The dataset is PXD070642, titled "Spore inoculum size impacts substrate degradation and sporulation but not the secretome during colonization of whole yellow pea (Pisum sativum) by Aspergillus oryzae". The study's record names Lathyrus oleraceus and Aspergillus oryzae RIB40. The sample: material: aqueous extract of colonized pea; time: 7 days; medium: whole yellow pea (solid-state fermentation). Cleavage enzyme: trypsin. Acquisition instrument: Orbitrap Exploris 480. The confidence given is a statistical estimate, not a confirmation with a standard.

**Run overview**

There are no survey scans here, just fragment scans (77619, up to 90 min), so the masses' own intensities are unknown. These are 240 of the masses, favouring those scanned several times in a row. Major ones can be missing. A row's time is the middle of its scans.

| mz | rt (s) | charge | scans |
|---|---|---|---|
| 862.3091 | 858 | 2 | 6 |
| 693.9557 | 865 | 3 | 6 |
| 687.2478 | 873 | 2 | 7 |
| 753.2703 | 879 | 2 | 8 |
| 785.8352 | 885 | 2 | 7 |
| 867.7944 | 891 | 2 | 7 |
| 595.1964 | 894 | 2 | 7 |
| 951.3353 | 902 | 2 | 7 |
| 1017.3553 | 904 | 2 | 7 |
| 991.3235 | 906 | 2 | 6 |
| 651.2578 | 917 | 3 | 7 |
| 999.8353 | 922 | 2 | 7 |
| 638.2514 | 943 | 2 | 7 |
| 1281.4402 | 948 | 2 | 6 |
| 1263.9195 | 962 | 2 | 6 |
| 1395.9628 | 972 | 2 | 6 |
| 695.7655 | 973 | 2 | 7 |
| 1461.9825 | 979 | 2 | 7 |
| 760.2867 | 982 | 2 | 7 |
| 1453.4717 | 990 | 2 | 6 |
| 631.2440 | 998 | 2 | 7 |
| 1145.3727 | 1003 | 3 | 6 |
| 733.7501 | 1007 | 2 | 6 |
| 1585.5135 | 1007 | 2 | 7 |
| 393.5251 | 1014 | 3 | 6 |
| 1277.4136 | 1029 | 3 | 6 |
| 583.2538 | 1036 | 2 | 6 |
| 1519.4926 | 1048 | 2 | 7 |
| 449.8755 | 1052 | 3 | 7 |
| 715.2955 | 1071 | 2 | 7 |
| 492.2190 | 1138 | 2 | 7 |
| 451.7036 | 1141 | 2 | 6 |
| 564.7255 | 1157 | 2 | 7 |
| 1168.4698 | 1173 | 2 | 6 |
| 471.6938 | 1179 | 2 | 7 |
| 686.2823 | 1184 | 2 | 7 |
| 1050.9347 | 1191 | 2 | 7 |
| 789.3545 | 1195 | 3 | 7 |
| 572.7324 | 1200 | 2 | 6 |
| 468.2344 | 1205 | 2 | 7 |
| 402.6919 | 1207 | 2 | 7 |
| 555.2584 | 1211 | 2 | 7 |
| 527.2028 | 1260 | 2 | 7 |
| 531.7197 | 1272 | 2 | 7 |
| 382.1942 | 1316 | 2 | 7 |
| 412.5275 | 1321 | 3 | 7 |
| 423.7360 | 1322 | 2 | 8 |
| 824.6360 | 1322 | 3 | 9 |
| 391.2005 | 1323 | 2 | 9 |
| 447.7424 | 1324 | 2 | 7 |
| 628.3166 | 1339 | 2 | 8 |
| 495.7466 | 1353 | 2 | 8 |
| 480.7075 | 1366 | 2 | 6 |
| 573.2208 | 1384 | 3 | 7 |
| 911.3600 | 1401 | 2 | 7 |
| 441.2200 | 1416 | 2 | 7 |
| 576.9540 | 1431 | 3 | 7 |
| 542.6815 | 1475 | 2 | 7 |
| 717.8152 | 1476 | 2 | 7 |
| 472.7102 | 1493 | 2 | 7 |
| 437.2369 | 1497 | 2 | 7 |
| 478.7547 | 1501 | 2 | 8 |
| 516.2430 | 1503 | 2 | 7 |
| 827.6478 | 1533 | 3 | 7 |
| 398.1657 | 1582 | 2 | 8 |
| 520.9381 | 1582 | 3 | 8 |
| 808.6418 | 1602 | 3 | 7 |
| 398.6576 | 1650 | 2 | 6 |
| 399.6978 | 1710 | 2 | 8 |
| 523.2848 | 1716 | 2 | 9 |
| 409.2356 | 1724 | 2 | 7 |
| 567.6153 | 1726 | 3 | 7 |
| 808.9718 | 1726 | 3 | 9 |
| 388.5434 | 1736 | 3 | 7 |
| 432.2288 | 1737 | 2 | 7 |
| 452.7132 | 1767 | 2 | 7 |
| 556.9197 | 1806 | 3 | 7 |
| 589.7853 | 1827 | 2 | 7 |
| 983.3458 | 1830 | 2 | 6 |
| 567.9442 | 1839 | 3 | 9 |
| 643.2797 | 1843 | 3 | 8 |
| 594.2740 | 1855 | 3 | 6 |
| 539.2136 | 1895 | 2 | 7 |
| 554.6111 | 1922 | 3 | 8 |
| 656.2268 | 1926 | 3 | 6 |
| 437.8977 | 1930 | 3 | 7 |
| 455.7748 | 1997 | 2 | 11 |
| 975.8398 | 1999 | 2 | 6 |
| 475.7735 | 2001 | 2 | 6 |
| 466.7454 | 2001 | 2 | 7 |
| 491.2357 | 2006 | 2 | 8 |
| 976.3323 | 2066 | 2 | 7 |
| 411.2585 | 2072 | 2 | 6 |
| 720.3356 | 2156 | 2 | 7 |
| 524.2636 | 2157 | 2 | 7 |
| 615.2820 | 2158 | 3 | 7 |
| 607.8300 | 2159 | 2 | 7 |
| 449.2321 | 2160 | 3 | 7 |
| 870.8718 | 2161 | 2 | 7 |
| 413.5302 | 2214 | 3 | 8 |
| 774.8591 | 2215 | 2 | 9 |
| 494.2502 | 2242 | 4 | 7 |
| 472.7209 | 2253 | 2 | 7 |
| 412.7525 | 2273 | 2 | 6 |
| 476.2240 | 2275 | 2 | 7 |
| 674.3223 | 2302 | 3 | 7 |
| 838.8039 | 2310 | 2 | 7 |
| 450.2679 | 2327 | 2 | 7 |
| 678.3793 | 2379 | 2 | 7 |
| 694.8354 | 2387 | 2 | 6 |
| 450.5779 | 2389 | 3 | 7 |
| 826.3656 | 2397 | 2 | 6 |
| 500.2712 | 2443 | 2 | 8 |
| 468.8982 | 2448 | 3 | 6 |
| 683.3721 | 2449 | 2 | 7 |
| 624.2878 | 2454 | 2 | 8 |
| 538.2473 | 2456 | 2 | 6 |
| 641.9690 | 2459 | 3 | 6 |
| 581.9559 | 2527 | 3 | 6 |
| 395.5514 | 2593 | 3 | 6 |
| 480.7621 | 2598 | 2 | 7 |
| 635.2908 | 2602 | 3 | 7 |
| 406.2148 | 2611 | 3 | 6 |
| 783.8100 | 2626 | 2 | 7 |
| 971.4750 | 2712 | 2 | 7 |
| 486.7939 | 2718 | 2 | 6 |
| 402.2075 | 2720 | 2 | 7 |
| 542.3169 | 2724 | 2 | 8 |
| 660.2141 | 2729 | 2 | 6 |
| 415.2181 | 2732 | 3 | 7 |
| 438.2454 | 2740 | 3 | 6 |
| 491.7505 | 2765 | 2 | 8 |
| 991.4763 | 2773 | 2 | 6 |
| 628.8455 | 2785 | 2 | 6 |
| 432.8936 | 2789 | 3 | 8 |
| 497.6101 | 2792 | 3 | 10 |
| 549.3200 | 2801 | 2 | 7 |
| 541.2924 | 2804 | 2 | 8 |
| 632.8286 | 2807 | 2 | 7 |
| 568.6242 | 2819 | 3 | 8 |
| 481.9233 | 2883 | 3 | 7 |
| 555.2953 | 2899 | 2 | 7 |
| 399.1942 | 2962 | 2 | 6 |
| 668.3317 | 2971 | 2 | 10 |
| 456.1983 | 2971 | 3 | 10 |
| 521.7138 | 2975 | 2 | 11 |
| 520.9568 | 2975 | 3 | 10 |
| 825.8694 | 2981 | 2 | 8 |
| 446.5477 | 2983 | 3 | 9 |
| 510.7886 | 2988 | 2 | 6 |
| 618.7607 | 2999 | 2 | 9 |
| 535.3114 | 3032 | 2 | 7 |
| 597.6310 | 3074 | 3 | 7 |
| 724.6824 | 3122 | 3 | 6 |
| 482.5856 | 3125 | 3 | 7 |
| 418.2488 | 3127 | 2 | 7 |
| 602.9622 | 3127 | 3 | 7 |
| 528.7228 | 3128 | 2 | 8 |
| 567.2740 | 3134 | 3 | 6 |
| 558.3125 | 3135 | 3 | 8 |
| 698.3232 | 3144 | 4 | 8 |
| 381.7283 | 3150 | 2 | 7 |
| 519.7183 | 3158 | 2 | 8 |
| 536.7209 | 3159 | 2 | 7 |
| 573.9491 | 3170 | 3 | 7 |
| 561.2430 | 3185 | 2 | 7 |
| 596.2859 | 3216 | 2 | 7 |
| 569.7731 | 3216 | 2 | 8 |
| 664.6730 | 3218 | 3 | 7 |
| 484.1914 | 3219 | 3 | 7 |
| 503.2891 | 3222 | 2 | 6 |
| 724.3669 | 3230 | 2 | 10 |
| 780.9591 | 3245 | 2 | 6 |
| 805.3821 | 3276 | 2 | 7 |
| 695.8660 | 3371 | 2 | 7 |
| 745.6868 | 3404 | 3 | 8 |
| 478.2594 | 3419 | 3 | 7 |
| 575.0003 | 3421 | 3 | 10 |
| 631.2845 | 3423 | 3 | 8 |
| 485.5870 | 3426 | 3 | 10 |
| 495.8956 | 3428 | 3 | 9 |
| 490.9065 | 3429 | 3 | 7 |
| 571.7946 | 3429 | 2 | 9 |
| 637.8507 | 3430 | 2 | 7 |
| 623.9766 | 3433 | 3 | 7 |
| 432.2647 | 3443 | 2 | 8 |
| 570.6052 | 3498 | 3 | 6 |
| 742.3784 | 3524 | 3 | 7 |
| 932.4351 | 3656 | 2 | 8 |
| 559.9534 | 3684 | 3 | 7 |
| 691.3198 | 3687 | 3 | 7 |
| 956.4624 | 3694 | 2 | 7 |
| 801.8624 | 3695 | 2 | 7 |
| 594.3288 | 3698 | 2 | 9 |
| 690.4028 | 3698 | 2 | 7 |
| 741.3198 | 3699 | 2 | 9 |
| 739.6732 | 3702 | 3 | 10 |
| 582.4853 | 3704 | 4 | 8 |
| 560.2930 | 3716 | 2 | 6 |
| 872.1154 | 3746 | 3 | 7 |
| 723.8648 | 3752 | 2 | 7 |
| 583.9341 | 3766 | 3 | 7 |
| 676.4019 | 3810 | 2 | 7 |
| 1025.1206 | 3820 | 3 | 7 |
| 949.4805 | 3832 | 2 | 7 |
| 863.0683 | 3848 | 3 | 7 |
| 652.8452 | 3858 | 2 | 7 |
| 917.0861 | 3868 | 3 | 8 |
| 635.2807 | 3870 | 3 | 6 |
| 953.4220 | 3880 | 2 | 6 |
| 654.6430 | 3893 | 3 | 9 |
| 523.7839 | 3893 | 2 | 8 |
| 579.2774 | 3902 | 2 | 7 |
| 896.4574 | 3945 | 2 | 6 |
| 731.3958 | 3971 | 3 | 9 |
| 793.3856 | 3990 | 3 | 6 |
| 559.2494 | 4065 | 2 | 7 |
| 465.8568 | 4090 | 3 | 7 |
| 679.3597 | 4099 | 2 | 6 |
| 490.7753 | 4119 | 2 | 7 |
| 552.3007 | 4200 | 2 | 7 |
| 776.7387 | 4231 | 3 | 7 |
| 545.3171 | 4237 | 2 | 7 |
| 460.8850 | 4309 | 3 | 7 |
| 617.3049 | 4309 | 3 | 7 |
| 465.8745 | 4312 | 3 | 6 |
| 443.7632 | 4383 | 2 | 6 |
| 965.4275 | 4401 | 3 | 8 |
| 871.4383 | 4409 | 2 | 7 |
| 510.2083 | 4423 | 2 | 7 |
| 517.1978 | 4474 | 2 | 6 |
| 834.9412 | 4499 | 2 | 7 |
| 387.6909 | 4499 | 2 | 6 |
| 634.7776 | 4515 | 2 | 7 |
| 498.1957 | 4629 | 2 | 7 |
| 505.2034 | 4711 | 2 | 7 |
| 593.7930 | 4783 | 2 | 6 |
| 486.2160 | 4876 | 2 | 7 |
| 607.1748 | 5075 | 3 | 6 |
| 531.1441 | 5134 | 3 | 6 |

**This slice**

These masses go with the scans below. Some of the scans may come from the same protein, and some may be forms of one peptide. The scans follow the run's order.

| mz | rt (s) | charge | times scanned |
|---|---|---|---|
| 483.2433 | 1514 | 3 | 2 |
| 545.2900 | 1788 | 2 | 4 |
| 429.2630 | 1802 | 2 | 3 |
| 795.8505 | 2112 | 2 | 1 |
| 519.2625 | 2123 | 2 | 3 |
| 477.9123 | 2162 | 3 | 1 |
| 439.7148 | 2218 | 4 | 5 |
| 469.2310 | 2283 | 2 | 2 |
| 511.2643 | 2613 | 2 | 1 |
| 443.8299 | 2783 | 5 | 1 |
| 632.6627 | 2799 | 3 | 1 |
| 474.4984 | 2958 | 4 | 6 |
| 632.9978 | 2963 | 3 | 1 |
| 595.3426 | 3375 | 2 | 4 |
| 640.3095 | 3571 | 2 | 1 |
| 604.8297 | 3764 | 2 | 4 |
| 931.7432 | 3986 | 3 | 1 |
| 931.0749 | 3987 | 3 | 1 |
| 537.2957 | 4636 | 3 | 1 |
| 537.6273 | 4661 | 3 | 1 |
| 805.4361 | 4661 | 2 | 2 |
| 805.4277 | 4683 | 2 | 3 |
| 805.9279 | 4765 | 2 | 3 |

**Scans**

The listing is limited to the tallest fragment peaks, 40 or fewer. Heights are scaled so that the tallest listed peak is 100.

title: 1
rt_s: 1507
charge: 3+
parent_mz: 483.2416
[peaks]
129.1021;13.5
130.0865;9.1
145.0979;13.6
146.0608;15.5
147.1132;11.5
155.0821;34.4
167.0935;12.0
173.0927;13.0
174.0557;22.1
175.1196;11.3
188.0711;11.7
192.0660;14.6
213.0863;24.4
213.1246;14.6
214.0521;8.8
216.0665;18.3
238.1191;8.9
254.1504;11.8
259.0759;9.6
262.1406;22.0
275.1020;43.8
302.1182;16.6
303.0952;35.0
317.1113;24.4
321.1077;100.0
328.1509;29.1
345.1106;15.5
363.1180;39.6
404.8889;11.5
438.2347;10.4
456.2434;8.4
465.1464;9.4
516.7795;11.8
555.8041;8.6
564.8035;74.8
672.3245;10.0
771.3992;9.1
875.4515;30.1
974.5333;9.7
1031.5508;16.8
Peptide call: ATM[+15.9949]PGVGATLRDDK, probability 90%
What each peak is: y1-H2O 129.1021, y1-NH3 130.0865, a2 145.0979, y1 147.1132, b2-H2O 155.0821, b2 173.0927, int(PGV) 254.1504, y2 262.1406, b3-H2O 302.1182, y8++ 438.2347, y11-H2O++ 555.8041, y11++ 564.8035, y9 974.5333, y10 1031.5508

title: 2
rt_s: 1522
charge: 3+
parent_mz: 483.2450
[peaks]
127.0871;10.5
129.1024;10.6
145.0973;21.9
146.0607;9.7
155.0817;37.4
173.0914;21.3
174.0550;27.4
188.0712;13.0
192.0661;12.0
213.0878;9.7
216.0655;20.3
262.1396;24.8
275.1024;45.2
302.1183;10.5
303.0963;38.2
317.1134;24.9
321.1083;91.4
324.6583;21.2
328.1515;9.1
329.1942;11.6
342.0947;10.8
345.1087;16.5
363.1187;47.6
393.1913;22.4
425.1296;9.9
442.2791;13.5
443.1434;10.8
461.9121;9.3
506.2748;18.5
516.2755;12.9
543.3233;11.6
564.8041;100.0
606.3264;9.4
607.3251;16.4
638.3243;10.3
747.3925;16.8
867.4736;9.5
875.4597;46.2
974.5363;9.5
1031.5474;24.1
The same precursor as scan 1 and at about the same time. Shared peaks include that scan's b2, y2, y9, y10 and y11++.
Peptide call: ATM[+15.9949]PGVGATLRDDK, probability 99%
What each peak is: y1-H2O 129.1024, a2 145.0973, b2-H2O 155.0817, b2 173.0914, y2 262.1396, b3-H2O 302.1183, int(ATLR) 442.2791, prec-CH4SO+++ 461.9121, y10++ 516.2755, y11++ 564.8041, y12-CH4SO++ 606.3264, y12++ 638.3243, y6 747.3925, y8 875.4597, y9 974.5363, y10 1031.5474

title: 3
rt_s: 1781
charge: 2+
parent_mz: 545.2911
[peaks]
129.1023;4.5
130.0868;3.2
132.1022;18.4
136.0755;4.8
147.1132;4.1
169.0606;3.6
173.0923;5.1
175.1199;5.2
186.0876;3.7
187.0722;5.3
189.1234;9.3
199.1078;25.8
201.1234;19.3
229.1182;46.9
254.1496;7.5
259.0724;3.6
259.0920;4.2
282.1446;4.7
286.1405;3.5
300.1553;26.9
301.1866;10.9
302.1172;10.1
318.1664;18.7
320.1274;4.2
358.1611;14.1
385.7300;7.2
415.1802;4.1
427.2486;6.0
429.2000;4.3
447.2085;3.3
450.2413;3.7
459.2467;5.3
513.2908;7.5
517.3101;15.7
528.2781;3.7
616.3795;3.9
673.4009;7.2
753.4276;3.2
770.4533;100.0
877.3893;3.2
Relative to scan 1, the neutral mass is about 358.14 Da lighter. The peaks in common include scan 1's b2. Shifted by that mass, divided by the ion's charge: scan 1's y10 to 673.4009 (y7 here), y11++ to 385.7300 (y8++ here).
Peptide call: ATM[+15.9949]PGVGATLR, probability 99%
What each peak is: b2 173.0923, y1 175.1199, int(PGV) 254.1496, b3-H2O 302.1172, b3 320.1274, y8++ 385.7300, y9-CH4SO++ 427.2486, y9-H2O++ 450.2413, y9++ 459.2467, prec-CH4SO++ 513.2908, y5 517.3101, y6 616.3795, y7 673.4009, y8-NH3 753.4276, y8 770.4533

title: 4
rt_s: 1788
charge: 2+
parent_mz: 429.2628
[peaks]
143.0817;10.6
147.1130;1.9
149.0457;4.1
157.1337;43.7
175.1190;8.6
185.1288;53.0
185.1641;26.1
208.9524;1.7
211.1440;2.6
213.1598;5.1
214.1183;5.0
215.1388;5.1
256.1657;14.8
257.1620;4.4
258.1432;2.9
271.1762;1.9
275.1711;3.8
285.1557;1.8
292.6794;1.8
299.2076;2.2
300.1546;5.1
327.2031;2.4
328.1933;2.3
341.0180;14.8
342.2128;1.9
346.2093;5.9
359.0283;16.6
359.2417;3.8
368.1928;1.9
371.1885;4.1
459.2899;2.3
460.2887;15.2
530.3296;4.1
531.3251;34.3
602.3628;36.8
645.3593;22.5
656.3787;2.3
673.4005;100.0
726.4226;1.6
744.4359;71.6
Peptide call: IAAAATALR, probability 99%
What each peak is: int(AA) 143.0817, a2 157.1337, y1 175.1190, b2 185.1288, int(AAA) 214.1183, b3 256.1657, y5-H2O++ 257.1620, y2-NH3 271.1762, int(AAAA) 285.1557, y6-H2O++ 292.6794, a4 299.2076, b4 327.2031, y3-NH3 342.2128, y3 359.2417, y4 460.2887, y5 531.3251, y6 602.3628, y7-NH3 656.3787, y7 673.4005, y8-H2O 726.4226, y8 744.4359

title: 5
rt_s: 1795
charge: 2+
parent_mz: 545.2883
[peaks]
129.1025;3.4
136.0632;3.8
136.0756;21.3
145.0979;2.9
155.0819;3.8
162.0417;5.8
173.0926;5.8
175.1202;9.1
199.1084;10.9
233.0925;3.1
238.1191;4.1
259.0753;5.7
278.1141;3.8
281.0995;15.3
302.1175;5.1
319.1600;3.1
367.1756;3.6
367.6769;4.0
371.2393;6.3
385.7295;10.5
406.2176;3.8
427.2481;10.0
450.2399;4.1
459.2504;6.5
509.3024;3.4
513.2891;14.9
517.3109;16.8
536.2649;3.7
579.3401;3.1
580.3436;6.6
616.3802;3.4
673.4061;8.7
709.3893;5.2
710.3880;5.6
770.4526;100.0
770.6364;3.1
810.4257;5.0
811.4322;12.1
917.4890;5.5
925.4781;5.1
Same precursor as scan 3 and at about the same time. Recurring here: that scan's b2, y1, y5, y6, y7, y8, y8++ and y9++.
Peptide call: ATM[+15.9949]PGVGATLR, probability 99%
What each peak is: a2 145.0979, b2-H2O 155.0819, b2 173.0926, y1 175.1202, b3-H2O 302.1175, y3-H2O 371.2393, y8++ 385.7295, y9-CH4SO++ 427.2481, y9-H2O++ 450.2399, y9++ 459.2504, prec-CH4SO++ 513.2891, y5 517.3109, y6 616.3802, y7 673.4061, y8 770.4526, y9 917.4890

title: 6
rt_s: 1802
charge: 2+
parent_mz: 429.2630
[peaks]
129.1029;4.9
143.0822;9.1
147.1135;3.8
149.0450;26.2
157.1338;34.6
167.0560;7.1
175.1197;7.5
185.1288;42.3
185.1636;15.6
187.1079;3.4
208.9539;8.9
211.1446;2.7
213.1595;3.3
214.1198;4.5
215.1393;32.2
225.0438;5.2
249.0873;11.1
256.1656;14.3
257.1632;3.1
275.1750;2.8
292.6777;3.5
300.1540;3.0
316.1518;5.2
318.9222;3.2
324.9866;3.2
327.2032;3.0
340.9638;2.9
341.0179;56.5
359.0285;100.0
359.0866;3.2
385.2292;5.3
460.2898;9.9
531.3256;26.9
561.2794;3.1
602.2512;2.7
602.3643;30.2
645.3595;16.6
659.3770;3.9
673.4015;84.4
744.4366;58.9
Same precursor as scan 4 and at about the same time. Recurring here: that scan's b3, b4, y1, y4, y5, y6, y7 and y8.
Peptide call: IAAAATALR, probability 99%
What each peak is: int(AA) 143.0822, a2 157.1338, y1 175.1197, b2 185.1288, int(AAA) 214.1198, b3 256.1656, y5-H2O++ 257.1632, y6-H2O++ 292.6777, b4 327.2032, y4 460.2898, y5 531.3256, y6 602.3643, y7 673.4015, y8 744.4366

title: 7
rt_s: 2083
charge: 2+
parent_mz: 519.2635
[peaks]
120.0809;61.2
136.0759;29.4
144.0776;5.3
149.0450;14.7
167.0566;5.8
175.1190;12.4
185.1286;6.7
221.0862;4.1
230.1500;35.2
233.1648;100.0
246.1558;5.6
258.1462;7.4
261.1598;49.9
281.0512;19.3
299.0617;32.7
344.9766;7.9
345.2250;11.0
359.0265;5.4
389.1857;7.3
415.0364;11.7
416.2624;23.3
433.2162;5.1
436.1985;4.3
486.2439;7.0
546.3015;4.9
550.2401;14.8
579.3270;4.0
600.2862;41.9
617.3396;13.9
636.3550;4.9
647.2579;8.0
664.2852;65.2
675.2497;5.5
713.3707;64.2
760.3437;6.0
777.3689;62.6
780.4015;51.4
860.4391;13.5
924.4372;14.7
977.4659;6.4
Peptide call: LFINNNM[+15.9949]R, probability 99%
What each peak is: Imm-F 120.0809, y1 175.1190, a2 233.1648, b2 261.1598, y6++ 389.1857, y3 436.1985, y4-CH4SO 486.2439, y4 550.2401, y5-CH4SO 600.2862, y5-NH3 647.2579, y5 664.2852, y6-CH4SO 713.3707, y6-NH3 760.3437, y6 777.3689, y7-CH4SO 860.4391, y7 924.4372

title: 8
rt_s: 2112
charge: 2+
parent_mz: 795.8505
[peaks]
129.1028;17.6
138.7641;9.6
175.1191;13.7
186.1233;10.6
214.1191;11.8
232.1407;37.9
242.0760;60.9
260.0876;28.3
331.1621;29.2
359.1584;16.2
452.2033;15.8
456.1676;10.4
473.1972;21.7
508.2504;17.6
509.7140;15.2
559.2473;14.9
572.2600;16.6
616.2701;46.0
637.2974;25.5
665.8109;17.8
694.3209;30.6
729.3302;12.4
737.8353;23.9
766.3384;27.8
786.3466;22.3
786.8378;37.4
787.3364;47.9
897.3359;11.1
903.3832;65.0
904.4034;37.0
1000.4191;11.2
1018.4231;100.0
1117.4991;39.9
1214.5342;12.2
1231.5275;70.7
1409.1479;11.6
Peptide call: none found

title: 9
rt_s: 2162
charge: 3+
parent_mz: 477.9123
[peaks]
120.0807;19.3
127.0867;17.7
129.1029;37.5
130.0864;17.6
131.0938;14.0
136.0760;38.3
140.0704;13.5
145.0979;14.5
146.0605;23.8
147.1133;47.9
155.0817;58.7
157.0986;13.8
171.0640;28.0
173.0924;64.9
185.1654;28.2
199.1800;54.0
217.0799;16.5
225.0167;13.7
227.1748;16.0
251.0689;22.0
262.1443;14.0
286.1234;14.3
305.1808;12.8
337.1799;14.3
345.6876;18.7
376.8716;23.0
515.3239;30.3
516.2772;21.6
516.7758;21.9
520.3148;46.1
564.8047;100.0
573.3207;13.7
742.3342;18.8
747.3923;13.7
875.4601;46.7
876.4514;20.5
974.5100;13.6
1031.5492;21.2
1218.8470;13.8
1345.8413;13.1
Compared with scan 1, the neutral mass is about 15.99 Da lighter. Recurring here: scan 1's b2, y1, y2, y10 and y11++.
Peptide call: ATMPGVGATLRDDK, probability 99%
What each peak is: y1-H2O 129.1029, y1-NH3 130.0864, a2 145.0979, y1 147.1133, b2-H2O 155.0817, int(GV) 157.0986, b2 173.0924, y2 262.1443, b3-H2O 286.1234, y11+++ 376.8716, y10++ 516.2772, y10++ isotope 516.7758, y11++ 564.8047, y6 747.3923, y8 875.4601, y10 1031.5492

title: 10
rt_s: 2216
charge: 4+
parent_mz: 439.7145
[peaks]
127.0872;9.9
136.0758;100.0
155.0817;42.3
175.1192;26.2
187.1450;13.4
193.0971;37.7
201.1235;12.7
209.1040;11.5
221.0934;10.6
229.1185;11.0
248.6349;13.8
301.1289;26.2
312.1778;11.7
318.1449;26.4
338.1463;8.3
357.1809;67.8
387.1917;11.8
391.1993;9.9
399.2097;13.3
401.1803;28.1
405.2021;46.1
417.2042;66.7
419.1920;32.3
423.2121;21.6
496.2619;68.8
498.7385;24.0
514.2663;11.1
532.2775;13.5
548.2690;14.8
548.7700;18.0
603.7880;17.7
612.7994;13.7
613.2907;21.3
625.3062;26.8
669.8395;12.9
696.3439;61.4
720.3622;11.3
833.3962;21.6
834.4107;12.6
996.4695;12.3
Peptide call: PGYTLEVYHAEPSHR, probability 99%
What each peak is: a2 127.0872, Imm-Y 136.0758, b2 155.0817, y1 175.1192, int(GY-CO) 193.0971, int(EV-CO) 201.1235, y5+++ 209.1040, int(GY) 221.0934, int(EV) 229.1185, y4++ 248.6349, int(YH) 301.1289, y2 312.1778, b3 318.1449, int(HAE) 338.1463, a4 391.1993, y3 399.2097, b4-H2O 401.1803, y7++ 417.2042, b4 419.1920, y4 496.2619, y8++ 498.7385, b5-H2O 514.2663, b5 532.2775, y9++ 548.2690, y9++ isotope 548.7700, y10-H2O++ 603.7880, y5 625.3062, y6 696.3439, y7 833.3962, y8 996.4695

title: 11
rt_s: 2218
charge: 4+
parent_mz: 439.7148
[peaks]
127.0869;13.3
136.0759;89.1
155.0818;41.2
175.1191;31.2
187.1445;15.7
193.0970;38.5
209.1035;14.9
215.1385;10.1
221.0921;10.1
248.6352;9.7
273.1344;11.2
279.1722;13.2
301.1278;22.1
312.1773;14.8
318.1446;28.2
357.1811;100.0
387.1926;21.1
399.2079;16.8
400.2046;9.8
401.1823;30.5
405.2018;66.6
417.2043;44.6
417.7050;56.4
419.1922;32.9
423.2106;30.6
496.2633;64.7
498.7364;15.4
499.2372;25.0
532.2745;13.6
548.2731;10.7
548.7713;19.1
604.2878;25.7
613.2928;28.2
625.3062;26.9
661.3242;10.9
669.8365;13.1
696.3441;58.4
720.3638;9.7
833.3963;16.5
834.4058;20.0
Same precursor as scan 10 and at about the same time. Shared peaks include that scan's y4++, y5, y5+++, y6, y7, y7++, y8++ and y9++.
Peptide call: PGYTLEVYHAEPSHR, probability 99%
What each peak is: a2 127.0869, Imm-Y 136.0759, b2 155.0818, y1 175.1191, int(TL-CO) 187.1445, int(GY-CO) 193.0970, y5+++ 209.1035, int(TL) 215.1385, int(GY) 221.0921, y4++ 248.6352, int(YH-CO) 273.1344, int(YH) 301.1278, y2 312.1773, b3 318.1446, y3 399.2079, b4-H2O 401.1823, y7++ 417.2043, b4 419.1922, y4 496.2633, y8++ 498.7364, b5 532.2745, y9++ 548.2731, y5 625.3062, b6 661.3242, y6 696.3441, y7 833.3963

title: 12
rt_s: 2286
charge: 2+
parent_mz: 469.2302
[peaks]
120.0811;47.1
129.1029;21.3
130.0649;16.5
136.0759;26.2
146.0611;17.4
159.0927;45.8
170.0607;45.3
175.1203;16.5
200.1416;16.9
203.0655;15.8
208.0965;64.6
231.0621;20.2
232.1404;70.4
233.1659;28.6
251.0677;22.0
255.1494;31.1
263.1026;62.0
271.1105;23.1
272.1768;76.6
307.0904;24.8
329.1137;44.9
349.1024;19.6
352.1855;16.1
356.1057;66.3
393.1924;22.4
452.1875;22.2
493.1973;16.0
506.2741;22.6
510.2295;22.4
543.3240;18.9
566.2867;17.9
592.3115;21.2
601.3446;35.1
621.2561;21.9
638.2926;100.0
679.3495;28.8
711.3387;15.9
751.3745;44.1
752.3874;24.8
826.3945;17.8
Peptide call: WLGFSDGR, probability 98%
What each peak is: Imm-F 120.0811, Imm-W 159.0927, y1 175.1203, y2 232.1404, a2 272.1768, y6-NH3 621.2561, y6 638.2926, y7 751.3745

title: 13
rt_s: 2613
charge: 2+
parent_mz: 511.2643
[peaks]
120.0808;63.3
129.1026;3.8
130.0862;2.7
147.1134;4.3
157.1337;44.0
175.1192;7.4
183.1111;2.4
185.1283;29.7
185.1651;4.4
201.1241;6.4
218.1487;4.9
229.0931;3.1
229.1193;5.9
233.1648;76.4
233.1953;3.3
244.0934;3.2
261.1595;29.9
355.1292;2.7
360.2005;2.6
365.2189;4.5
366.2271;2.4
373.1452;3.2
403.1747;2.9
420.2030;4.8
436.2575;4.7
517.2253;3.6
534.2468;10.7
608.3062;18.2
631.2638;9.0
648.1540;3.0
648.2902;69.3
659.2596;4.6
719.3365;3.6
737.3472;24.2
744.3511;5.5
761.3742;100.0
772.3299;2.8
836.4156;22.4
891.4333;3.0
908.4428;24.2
Compared with scan 7, this peptide measures about 16.00 Da lighter. The peaks in common include that scan's b2 and y1. Shifted by that mass: that scan's y3 to 420.2030, y4 to 534.2468, y5 to 648.2902, y6 to 761.3742, y7 to 908.4428.
Peptide call: LFINNNMR, probability 99%
What each peak is: Imm-F 120.0808, y1 175.1192, int(NN) 229.0931, a2 233.1648, b2 261.1595, y3-NH3 403.1747, y3 420.2030, y4-NH3 517.2253, y4 534.2468, y5-NH3 631.2638, y5 648.2902, y6-NH3 744.3511, y6 761.3742, y7 908.4428
Apparently also in the isolation window: ALVEGDAFAK, charge 2, m/z 510.77; its peaks: y1 147.1134, b2 185.1283, y2 218.1487, y3 365.2189, y4 436.2575, y6 608.3062, y7 737.3472, y8 836.4156

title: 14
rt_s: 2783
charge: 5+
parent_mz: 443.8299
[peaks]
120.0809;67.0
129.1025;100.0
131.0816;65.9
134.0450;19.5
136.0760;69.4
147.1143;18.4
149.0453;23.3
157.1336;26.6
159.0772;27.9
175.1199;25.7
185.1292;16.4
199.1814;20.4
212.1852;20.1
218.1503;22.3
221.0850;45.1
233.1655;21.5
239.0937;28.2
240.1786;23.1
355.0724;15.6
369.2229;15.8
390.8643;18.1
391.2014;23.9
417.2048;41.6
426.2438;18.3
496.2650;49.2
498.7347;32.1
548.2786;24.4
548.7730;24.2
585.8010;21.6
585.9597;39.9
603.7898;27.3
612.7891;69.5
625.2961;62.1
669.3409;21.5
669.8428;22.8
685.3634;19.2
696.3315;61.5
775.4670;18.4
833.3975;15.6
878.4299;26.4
Relative to scan 11, this peptide measures about 459.28 Da heavier. The peaks in common include scan 11's y1, y4, y5, y6, y7, y7++, y8++ and y9++.
Peptide call: IAFKPGYTLEVYHAEPSHR, probability 99%
What each peak is: Imm-F 120.0809, Imm-Y 136.0760, a2 157.1336, y1 175.1199, b2 185.1292, y7++ 417.2048, y4 496.2650, y8++ 498.7347, y9++ 548.2786, y15+++ 585.9597, y10-H2O++ 603.7898, y10++ 612.7891, y5 625.2961, y11++ 669.3409, y11++ isotope 669.8428, y6 696.3315, y7 833.3975, y15++ 878.4299

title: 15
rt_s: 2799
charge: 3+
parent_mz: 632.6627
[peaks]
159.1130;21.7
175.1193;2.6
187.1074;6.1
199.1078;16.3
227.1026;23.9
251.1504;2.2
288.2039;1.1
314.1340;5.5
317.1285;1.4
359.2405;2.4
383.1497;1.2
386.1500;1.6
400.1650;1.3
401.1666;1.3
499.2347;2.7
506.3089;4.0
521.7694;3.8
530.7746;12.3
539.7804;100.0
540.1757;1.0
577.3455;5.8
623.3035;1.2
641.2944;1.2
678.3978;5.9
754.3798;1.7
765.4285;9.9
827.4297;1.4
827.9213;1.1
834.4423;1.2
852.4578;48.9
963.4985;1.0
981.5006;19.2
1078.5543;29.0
Peptide call: IQLRPDFDGVIDHNQK with an M+1 precursor, probability 70%
What each peak is: b9++ 521.7694, y5 641.2944, y6 754.3798, y14++ 827.4297, b7-H2O 852.4578

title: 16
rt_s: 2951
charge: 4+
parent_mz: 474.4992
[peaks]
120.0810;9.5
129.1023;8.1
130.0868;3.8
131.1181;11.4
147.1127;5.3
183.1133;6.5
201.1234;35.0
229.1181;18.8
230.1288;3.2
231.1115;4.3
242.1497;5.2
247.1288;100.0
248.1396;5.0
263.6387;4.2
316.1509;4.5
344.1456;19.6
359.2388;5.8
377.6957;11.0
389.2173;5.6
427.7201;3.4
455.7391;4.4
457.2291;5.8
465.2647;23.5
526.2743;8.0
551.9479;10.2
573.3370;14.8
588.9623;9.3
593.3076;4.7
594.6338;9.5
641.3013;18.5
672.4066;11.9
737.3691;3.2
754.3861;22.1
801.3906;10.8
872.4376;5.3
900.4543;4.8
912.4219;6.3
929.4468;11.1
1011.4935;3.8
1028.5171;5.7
Peptide call: IQLRPDFDGVIDHNQK, probability 99%
What each peak is: Imm-F 120.0810, y1-H2O 129.1023, y1-NH3 130.0868, y1 147.1127, b2 242.1497, y4++ 263.6387, y6++ 377.6957, y3 389.2173, y8++ 455.7391, y4 526.2743, y14+++ 551.9479, y15+++ 594.6338, y5 641.3013, y6-NH3 737.3691, y6 754.3861

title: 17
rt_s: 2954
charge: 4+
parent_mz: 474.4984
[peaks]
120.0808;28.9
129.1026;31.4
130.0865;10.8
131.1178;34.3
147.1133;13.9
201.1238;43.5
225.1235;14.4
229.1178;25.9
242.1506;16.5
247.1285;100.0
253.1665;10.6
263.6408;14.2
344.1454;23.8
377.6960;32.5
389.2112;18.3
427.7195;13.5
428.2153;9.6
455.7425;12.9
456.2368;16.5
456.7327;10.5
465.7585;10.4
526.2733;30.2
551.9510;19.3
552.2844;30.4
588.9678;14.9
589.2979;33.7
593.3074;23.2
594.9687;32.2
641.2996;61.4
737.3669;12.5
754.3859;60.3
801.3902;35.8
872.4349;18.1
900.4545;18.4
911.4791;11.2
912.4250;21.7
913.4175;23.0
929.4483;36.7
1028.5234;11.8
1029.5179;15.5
Same precursor as scan 16 and at about the same time. Shared peaks include scan 16's y3, y4, y4++, y5, y6, y6++, y8++ and y14+++.
Peptide call: IQLRPDFDGVIDHNQK, probability 90%
What each peak is: Imm-F 120.0808, y1-H2O 129.1026, y1-NH3 130.0865, y1 147.1133, b2-NH3 225.1235, b2 242.1506, y4++ 263.6408, y6++ 377.6960, y3 389.2112, y8++ 455.7425, y4 526.2733, y14+++ 551.9510, y14+++ isotope 552.2844, y5 641.2996, y6 754.3859

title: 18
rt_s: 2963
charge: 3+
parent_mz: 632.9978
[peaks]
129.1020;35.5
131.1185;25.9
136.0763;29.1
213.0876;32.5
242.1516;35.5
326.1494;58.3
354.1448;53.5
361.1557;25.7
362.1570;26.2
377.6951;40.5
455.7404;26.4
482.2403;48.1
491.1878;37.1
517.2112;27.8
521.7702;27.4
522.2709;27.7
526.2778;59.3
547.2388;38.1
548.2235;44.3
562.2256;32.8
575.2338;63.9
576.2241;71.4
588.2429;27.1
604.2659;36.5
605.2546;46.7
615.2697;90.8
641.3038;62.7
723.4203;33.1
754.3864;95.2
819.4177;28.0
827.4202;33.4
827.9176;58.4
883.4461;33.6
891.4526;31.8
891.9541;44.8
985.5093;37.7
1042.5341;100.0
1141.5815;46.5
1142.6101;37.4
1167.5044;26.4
Peptide call: IQLRPDFDGVIDHNQK with an M+2 precursor, probability 99%
What each peak is: y1-H2O 129.1020, b2 242.1516, y6++ 377.6951, y8++ 455.7404, b9++ 521.7702, b9++ isotope 522.2709, y4 526.2778, y5 641.3038, b6 723.4203, y6 754.3864, y14++ 827.4202, y14++ isotope 827.9176, y15++ 891.4526, y15++ isotope 891.9541, b8 985.5093, b9 1042.5341, b10 1141.5815

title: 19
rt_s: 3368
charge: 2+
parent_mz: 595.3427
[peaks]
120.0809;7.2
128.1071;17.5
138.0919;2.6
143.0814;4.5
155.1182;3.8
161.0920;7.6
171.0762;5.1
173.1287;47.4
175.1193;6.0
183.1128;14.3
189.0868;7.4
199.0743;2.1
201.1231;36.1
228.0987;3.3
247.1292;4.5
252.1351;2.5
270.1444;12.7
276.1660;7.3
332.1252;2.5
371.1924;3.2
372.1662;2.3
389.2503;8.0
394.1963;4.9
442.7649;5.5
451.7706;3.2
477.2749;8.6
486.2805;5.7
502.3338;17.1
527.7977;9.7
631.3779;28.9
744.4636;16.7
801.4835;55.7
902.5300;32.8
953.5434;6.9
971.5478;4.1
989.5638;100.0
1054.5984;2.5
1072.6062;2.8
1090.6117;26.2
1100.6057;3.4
Peptide call: VTSTGLELLTR, probability 99%
What each peak is: int(TS-CO) 161.0920, int(TS-H2O) 171.0762, a2 173.1287, y1 175.1193, b2-H2O 183.1128, int(TS) 189.0868, b2 201.1231, b3-H2O 270.1444, y2 276.1660, b4-H2O 371.1924, y3 389.2503, y8-H2O++ 442.7649, y8++ 451.7706, y9-H2O++ 486.2805, y4 502.3338, y5 631.3779, y6 744.4636, y7 801.4835, y8 902.5300, y9-H2O 971.5478, y9 989.5638, y10-H2O 1072.6062, y10 1090.6117

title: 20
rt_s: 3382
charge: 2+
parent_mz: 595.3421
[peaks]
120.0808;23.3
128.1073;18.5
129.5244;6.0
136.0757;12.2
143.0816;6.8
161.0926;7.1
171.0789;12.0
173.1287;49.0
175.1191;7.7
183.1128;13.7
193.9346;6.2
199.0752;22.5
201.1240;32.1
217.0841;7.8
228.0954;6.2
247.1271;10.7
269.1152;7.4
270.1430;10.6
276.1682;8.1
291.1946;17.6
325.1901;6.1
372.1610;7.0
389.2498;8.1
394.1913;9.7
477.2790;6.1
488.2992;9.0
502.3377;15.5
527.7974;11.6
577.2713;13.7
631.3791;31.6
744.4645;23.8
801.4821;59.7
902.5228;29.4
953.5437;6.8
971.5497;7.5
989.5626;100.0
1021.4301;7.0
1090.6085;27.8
The same precursor as scan 19 and at about the same time. Recurring here: scan 19's y3, y4, y5, y6, y7, y8, y9 and y10.
Peptide call: VTSTGLELLTR, probability 99%
What each peak is: a2 173.1287, y1 175.1191, b2-H2O 183.1128, b2 201.1240, b3-H2O 270.1430, y2 276.1682, y3 389.2498, y4 502.3377, y5 631.3791, y6 744.4645, y7 801.4821, y8 902.5228, y9-H2O 971.5497, y9 989.5626, y10 1090.6085

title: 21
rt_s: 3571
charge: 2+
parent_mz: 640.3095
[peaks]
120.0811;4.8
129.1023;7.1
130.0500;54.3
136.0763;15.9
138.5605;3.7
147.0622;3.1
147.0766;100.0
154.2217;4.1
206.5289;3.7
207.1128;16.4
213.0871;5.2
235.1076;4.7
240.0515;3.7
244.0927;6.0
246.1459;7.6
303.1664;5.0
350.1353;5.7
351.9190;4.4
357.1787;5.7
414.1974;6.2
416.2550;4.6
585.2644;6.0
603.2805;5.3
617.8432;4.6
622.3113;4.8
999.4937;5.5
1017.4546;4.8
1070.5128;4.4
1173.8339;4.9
Peptide call: EQFRATM[+15.9949]PGVGA, probability 45% / EQFRATMP[+15.9949]GVGA, probability 5%
The fragments leave the site open.
What each peak is for the leading candidate: Imm-F 120.0811, y2 147.0766, y3 246.1459, y4 303.1664, b9-NH3 1017.4546

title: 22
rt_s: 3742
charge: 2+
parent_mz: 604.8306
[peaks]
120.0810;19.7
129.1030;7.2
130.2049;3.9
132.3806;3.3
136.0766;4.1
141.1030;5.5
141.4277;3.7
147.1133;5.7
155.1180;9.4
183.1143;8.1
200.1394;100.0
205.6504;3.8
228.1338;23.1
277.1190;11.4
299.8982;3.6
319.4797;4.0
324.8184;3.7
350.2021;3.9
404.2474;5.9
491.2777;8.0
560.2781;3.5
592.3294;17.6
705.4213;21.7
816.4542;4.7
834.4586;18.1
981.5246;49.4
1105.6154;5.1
Peptide call: NIFEITSSGLK, probability 99%
What each peak is: Imm-F 120.0810, y1-H2O 129.1030, y1 147.1133, a2 200.1394, b2 228.1338, int(FE) 277.1190, y4 404.2474, y5 491.2777, y6 592.3294, y7 705.4213, y8-H2O 816.4542, y8 834.4586, y9 981.5246

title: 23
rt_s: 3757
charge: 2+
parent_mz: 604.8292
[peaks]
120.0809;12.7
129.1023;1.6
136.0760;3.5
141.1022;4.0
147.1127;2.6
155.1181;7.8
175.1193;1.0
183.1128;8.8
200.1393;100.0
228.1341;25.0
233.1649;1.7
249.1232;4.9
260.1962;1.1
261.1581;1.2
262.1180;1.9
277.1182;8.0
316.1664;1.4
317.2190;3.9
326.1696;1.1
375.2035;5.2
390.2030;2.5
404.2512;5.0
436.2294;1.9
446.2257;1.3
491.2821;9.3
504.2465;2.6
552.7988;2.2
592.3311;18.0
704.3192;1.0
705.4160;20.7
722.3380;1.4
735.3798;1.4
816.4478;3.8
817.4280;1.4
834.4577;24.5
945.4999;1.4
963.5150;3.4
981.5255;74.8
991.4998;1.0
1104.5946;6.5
Same precursor as scan 22 and at about the same time. Shared peaks include scan 22's b2, y1, y4, y5, y6, y7, y8 and y9.
Peptide call: NIFEITSSGLK, probability 99%
What each peak is: Imm-F 120.0809, y1-H2O 129.1023, y1 147.1127, a2 200.1393, b2 228.1341, int(IF-CO) 233.1649, int(FE-CO) 249.1232, y2 260.1962, int(IF) 261.1581, int(FE) 277.1182, y3 317.2190, b3 375.2035, int(IFE) 390.2030, y4 404.2512, y5 491.2821, b4 504.2465, y6 592.3311, y7 705.4160, y8-H2O 816.4478, y8-NH3 817.4280, y8 834.4577, y9-H2O 963.5150, y9 981.5255

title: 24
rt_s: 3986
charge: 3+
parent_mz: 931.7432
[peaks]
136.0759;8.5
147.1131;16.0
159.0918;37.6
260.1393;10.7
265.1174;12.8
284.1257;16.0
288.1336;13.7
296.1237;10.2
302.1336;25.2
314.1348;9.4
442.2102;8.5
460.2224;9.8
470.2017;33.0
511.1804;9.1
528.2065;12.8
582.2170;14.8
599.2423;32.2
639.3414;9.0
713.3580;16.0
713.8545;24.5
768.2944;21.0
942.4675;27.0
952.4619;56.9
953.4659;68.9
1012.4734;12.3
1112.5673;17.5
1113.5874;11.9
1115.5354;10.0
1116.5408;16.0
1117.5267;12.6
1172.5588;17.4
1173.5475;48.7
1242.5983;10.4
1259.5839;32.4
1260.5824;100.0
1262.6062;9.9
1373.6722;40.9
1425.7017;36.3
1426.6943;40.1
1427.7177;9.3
Peptide call: EYSDC[+57.0215]IPSDNNAPSEGLGNSFTAAFK with an M+2 precursor, probability 60%
What each peak is: Imm-Y 136.0759, y1 147.1131, a2 265.1174, y14++ 713.3580, y14++ isotope 713.8545, b6 768.2944, y9 942.4675, y20++ 1012.4734, y11 1112.5673, y14 1425.7017, y14 isotope 1426.6943

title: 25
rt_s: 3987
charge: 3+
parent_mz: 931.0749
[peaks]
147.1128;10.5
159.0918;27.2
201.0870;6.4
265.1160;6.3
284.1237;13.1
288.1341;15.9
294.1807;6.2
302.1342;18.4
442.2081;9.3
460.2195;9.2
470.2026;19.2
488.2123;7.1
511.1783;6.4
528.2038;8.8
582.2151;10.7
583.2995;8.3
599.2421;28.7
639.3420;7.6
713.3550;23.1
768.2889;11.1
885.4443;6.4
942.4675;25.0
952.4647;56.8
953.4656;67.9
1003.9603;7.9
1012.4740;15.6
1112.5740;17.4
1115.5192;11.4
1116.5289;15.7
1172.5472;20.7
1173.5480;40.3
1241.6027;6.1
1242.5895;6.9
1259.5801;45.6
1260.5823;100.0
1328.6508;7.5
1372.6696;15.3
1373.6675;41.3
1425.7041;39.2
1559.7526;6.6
Peptide call: EYSDC[+57.0215]IPSDNNAPSEGLGNSFTAAFK, probability 90%
What each peak is: y1 147.1128, a2 265.1160, y2 294.1807, int(PSDNN) 528.2038, int(PSDNNA) 599.2421, y14++ 713.3550, b6 768.2889, y8 885.4443, y9 942.4675, y20-NH3++ 1003.9603, y20++ 1012.4740, y11 1112.5740, y12 1241.6027, y13 1328.6508, y14 1425.7041
Apparently also in the isolation window: EATWLSGYPTDSELYK, charge 2, m/z 930.44; its peaks: b2 201.0870, b3 302.1342, b4 488.2123, y8 952.4647, y9 1115.5192, y10 1172.5472, y11 1259.5801, y12 1372.6696

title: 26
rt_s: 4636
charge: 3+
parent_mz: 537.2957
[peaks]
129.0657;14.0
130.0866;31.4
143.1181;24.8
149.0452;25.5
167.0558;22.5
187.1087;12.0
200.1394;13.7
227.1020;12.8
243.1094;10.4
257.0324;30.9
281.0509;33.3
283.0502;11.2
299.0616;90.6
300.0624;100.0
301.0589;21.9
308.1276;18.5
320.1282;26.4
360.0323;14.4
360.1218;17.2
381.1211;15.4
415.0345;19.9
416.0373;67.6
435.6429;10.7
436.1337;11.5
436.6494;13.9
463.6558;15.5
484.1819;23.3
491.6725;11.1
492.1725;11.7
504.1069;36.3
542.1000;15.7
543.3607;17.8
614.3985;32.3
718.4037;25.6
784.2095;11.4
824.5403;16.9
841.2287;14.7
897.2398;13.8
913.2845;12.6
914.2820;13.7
Peptide call: NQSLNNDPLAALLAR, probability 90%
What each peak is: b2 243.1094, y5 543.3607, y6 614.3985, y8 824.5403

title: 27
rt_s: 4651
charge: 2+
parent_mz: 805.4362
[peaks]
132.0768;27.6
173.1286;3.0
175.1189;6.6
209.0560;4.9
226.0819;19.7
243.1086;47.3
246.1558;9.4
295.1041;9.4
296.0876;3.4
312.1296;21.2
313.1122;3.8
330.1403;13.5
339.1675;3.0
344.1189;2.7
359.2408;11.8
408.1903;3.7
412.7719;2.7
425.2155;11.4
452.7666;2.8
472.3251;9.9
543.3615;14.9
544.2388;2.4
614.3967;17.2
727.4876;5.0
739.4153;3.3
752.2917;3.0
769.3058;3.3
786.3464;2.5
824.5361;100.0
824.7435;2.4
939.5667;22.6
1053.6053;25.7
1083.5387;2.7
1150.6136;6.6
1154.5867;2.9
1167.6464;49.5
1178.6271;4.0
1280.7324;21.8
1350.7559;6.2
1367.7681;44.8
The same neutral mass as scan 26, in a different charge state and at about the same time. The peaks in common include scan 26's b2, y5, y6 and y8.
Peptide call: NQSLNNDPLAALLAR, probability 99%
What each peak is: y1 175.1189, b2-NH3 226.0819, b2 243.1086, y2 246.1558, b3-H2O 312.1296, b3-NH3 313.1122, b3 330.1403, int(NND) 344.1189, y3 359.2408, y8++ 412.7719, b4-H2O 425.2155, y4 472.3251, y5 543.3615, y6 614.3967, y7 727.4876, y14-H2O++ 739.4153, b7-NH3 769.3058, b7 786.3464, y8 824.5361, y9 939.5667, y10 1053.6053, y11-NH3 1150.6136, y11 1167.6464, y12 1280.7324, y13 1367.7681

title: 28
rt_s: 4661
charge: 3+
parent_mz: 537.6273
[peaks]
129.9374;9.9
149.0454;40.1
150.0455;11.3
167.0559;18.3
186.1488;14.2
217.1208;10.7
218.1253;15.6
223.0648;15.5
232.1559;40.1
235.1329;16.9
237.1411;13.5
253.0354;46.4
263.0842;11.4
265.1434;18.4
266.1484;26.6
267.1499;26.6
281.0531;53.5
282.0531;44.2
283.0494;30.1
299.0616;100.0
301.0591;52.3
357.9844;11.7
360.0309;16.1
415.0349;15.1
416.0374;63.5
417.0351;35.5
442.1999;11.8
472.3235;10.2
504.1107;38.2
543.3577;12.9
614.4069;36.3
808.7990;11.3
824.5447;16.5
Peptide call: NQSLNNDPLAALLAR with an M+1 precursor, probability 80%
What each peak is: y4 472.3235, y5 543.3577, y6 614.4069, y8 824.5447

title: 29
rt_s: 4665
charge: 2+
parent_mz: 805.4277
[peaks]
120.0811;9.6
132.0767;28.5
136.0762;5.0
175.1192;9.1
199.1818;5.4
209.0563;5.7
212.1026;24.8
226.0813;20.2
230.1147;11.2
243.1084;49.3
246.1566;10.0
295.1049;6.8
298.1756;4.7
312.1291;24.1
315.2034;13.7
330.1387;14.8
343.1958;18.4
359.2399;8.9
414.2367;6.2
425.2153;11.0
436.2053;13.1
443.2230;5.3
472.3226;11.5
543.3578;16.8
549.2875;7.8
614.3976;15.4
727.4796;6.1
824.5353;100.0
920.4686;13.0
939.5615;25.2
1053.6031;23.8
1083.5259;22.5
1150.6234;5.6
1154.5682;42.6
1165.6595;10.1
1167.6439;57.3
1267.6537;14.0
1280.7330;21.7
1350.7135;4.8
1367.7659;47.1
Same precursor as scan 27 and at about the same time. The peaks in common include scan 27's y6, y7, y8, y9, y10, y11, y12 and y13.
Peptide call: NQSLNNDPLAALLAR, probability 90%
What each peak is: y1 175.1192, b2-NH3 226.0813, b2 243.1084, y2 246.1566, b3-H2O 312.1291, b3 330.1387, y3 359.2399, b4-H2O 425.2153, b4 443.2230, y4 472.3226, y5 543.3578, y6 614.3976, y7 727.4796, y8 824.5353, y9 939.5615, y10 1053.6031, y11-NH3 1150.6234, y11 1167.6439, y12 1280.7330, y13 1367.7659

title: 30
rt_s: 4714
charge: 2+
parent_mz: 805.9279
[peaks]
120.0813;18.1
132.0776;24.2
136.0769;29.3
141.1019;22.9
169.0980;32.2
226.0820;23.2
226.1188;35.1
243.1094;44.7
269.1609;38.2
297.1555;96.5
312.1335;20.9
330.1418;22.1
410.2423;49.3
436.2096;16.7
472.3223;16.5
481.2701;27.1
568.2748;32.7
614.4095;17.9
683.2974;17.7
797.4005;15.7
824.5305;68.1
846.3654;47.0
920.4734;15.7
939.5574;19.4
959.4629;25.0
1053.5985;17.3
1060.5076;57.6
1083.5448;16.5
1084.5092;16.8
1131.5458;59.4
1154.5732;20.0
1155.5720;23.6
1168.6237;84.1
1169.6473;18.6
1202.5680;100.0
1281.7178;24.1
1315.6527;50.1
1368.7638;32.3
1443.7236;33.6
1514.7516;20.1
Relative to scan 26, this peptide measures about 0.98 Da heavier. The peaks in common include that scan's b2, y6 and y8.
Peptide call: NQSLN[+0.9840]NDPLAALLAR, probability 98%
What each peak is: b2-NH3 226.0820, b2 243.1094, b3-H2O 312.1335, b3 330.1418, y4 472.3223, y6 614.4095, prec-NH3++ 797.4005, y8 824.5305, y9 939.5574, y10 1053.5985, y11 1168.6237, y12 1281.7178, y13 1368.7638

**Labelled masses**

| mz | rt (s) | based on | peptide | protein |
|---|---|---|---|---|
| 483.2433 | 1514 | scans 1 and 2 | ATM[+15.9949]PGVGATLRDDK | DNA, SC005 (Q2USX2) |
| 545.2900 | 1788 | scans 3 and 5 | ATM[+15.9949]PGVGATLR | DNA, SC005 (Q2USX2) |
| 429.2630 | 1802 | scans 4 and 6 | IAAAATALR | DNA, SC005 (Q2USX2) |
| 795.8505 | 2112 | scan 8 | unlabelled | - |
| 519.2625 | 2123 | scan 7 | LFINNNM[+15.9949]R | DNA, SC005 (Q2USX2) |
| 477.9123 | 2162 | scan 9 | ATMPGVGATLRDDK | DNA, SC005 (Q2USX2) |
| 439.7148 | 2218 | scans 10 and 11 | PGYTLEVYHAEPSHR | DNA, SC005 (Q2USX2) |
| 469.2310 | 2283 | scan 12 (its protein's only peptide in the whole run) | WLGFSDGR | DNA, SC206 (Q2PIV0) (rests on one peptide) |
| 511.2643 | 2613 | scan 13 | LFINNNMR | DNA, SC005 (Q2USX2) |
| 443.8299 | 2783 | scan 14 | IAFKPGYTLEVYHAEPSHR | DNA, SC005 (Q2USX2) |
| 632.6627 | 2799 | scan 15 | IQLRPDFDGVIDHNQK with an M+1 precursor (uncertain) | DNA, SC005 (Q2USX2), if the peptide is right |
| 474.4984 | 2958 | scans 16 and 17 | IQLRPDFDGVIDHNQK | DNA, SC005 (Q2USX2) |
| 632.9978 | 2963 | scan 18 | IQLRPDFDGVIDHNQK with an M+2 precursor | DNA, SC005 (Q2USX2) |
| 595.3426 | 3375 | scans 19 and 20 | VTSTGLELLTR | DNA, SC005 (Q2USX2) |
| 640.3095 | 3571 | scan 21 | EQFRATM[+15.9949]PGVGA (only a guess) | DNA, SC005 (Q2USX2), if the peptide is right |
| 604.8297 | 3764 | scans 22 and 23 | NIFEITSSGLK | DNA, SC005 (Q2USX2) |
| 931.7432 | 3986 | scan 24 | EYSDC[+57.0215]IPSDNNAPSEGLGNSFTAAFK with an M+2 precursor (uncertain) | DNA, SC005 (Q2USX2), if the peptide is right |
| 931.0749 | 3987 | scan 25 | EYSDC[+57.0215]IPSDNNAPSEGLGNSFTAAFK | DNA, SC005 (Q2USX2) |
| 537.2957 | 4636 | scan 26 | NQSLNNDPLAALLAR | DNA, SC005 (Q2USX2) |
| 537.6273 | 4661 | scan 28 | NQSLNNDPLAALLAR with an M+1 precursor (uncertain) | DNA, SC005 (Q2USX2), if the peptide is right |
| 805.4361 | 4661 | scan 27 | NQSLNNDPLAALLAR | DNA, SC005 (Q2USX2) |
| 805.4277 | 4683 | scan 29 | NQSLNNDPLAALLAR | DNA, SC005 (Q2USX2) |
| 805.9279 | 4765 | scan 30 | NQSLN[+0.9840]NDPLAALLAR | DNA, SC005 (Q2USX2) |

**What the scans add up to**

- Scans 1, 2, 3, 4, 5, 6, 7, 9, 10, 11, 13, 14, 16, 17, 18, 19, 20, 22, 23, 25, 26, 27, 29 and 30: 11 peptides of DNA, SC005 (AO090005000254, Q2USX2). These scans cover residues 594-642, 644-678, 712-737, 825-832 and 847-857 of its 858 residues. Scans 15, 21, 24 and 28 may belong here too.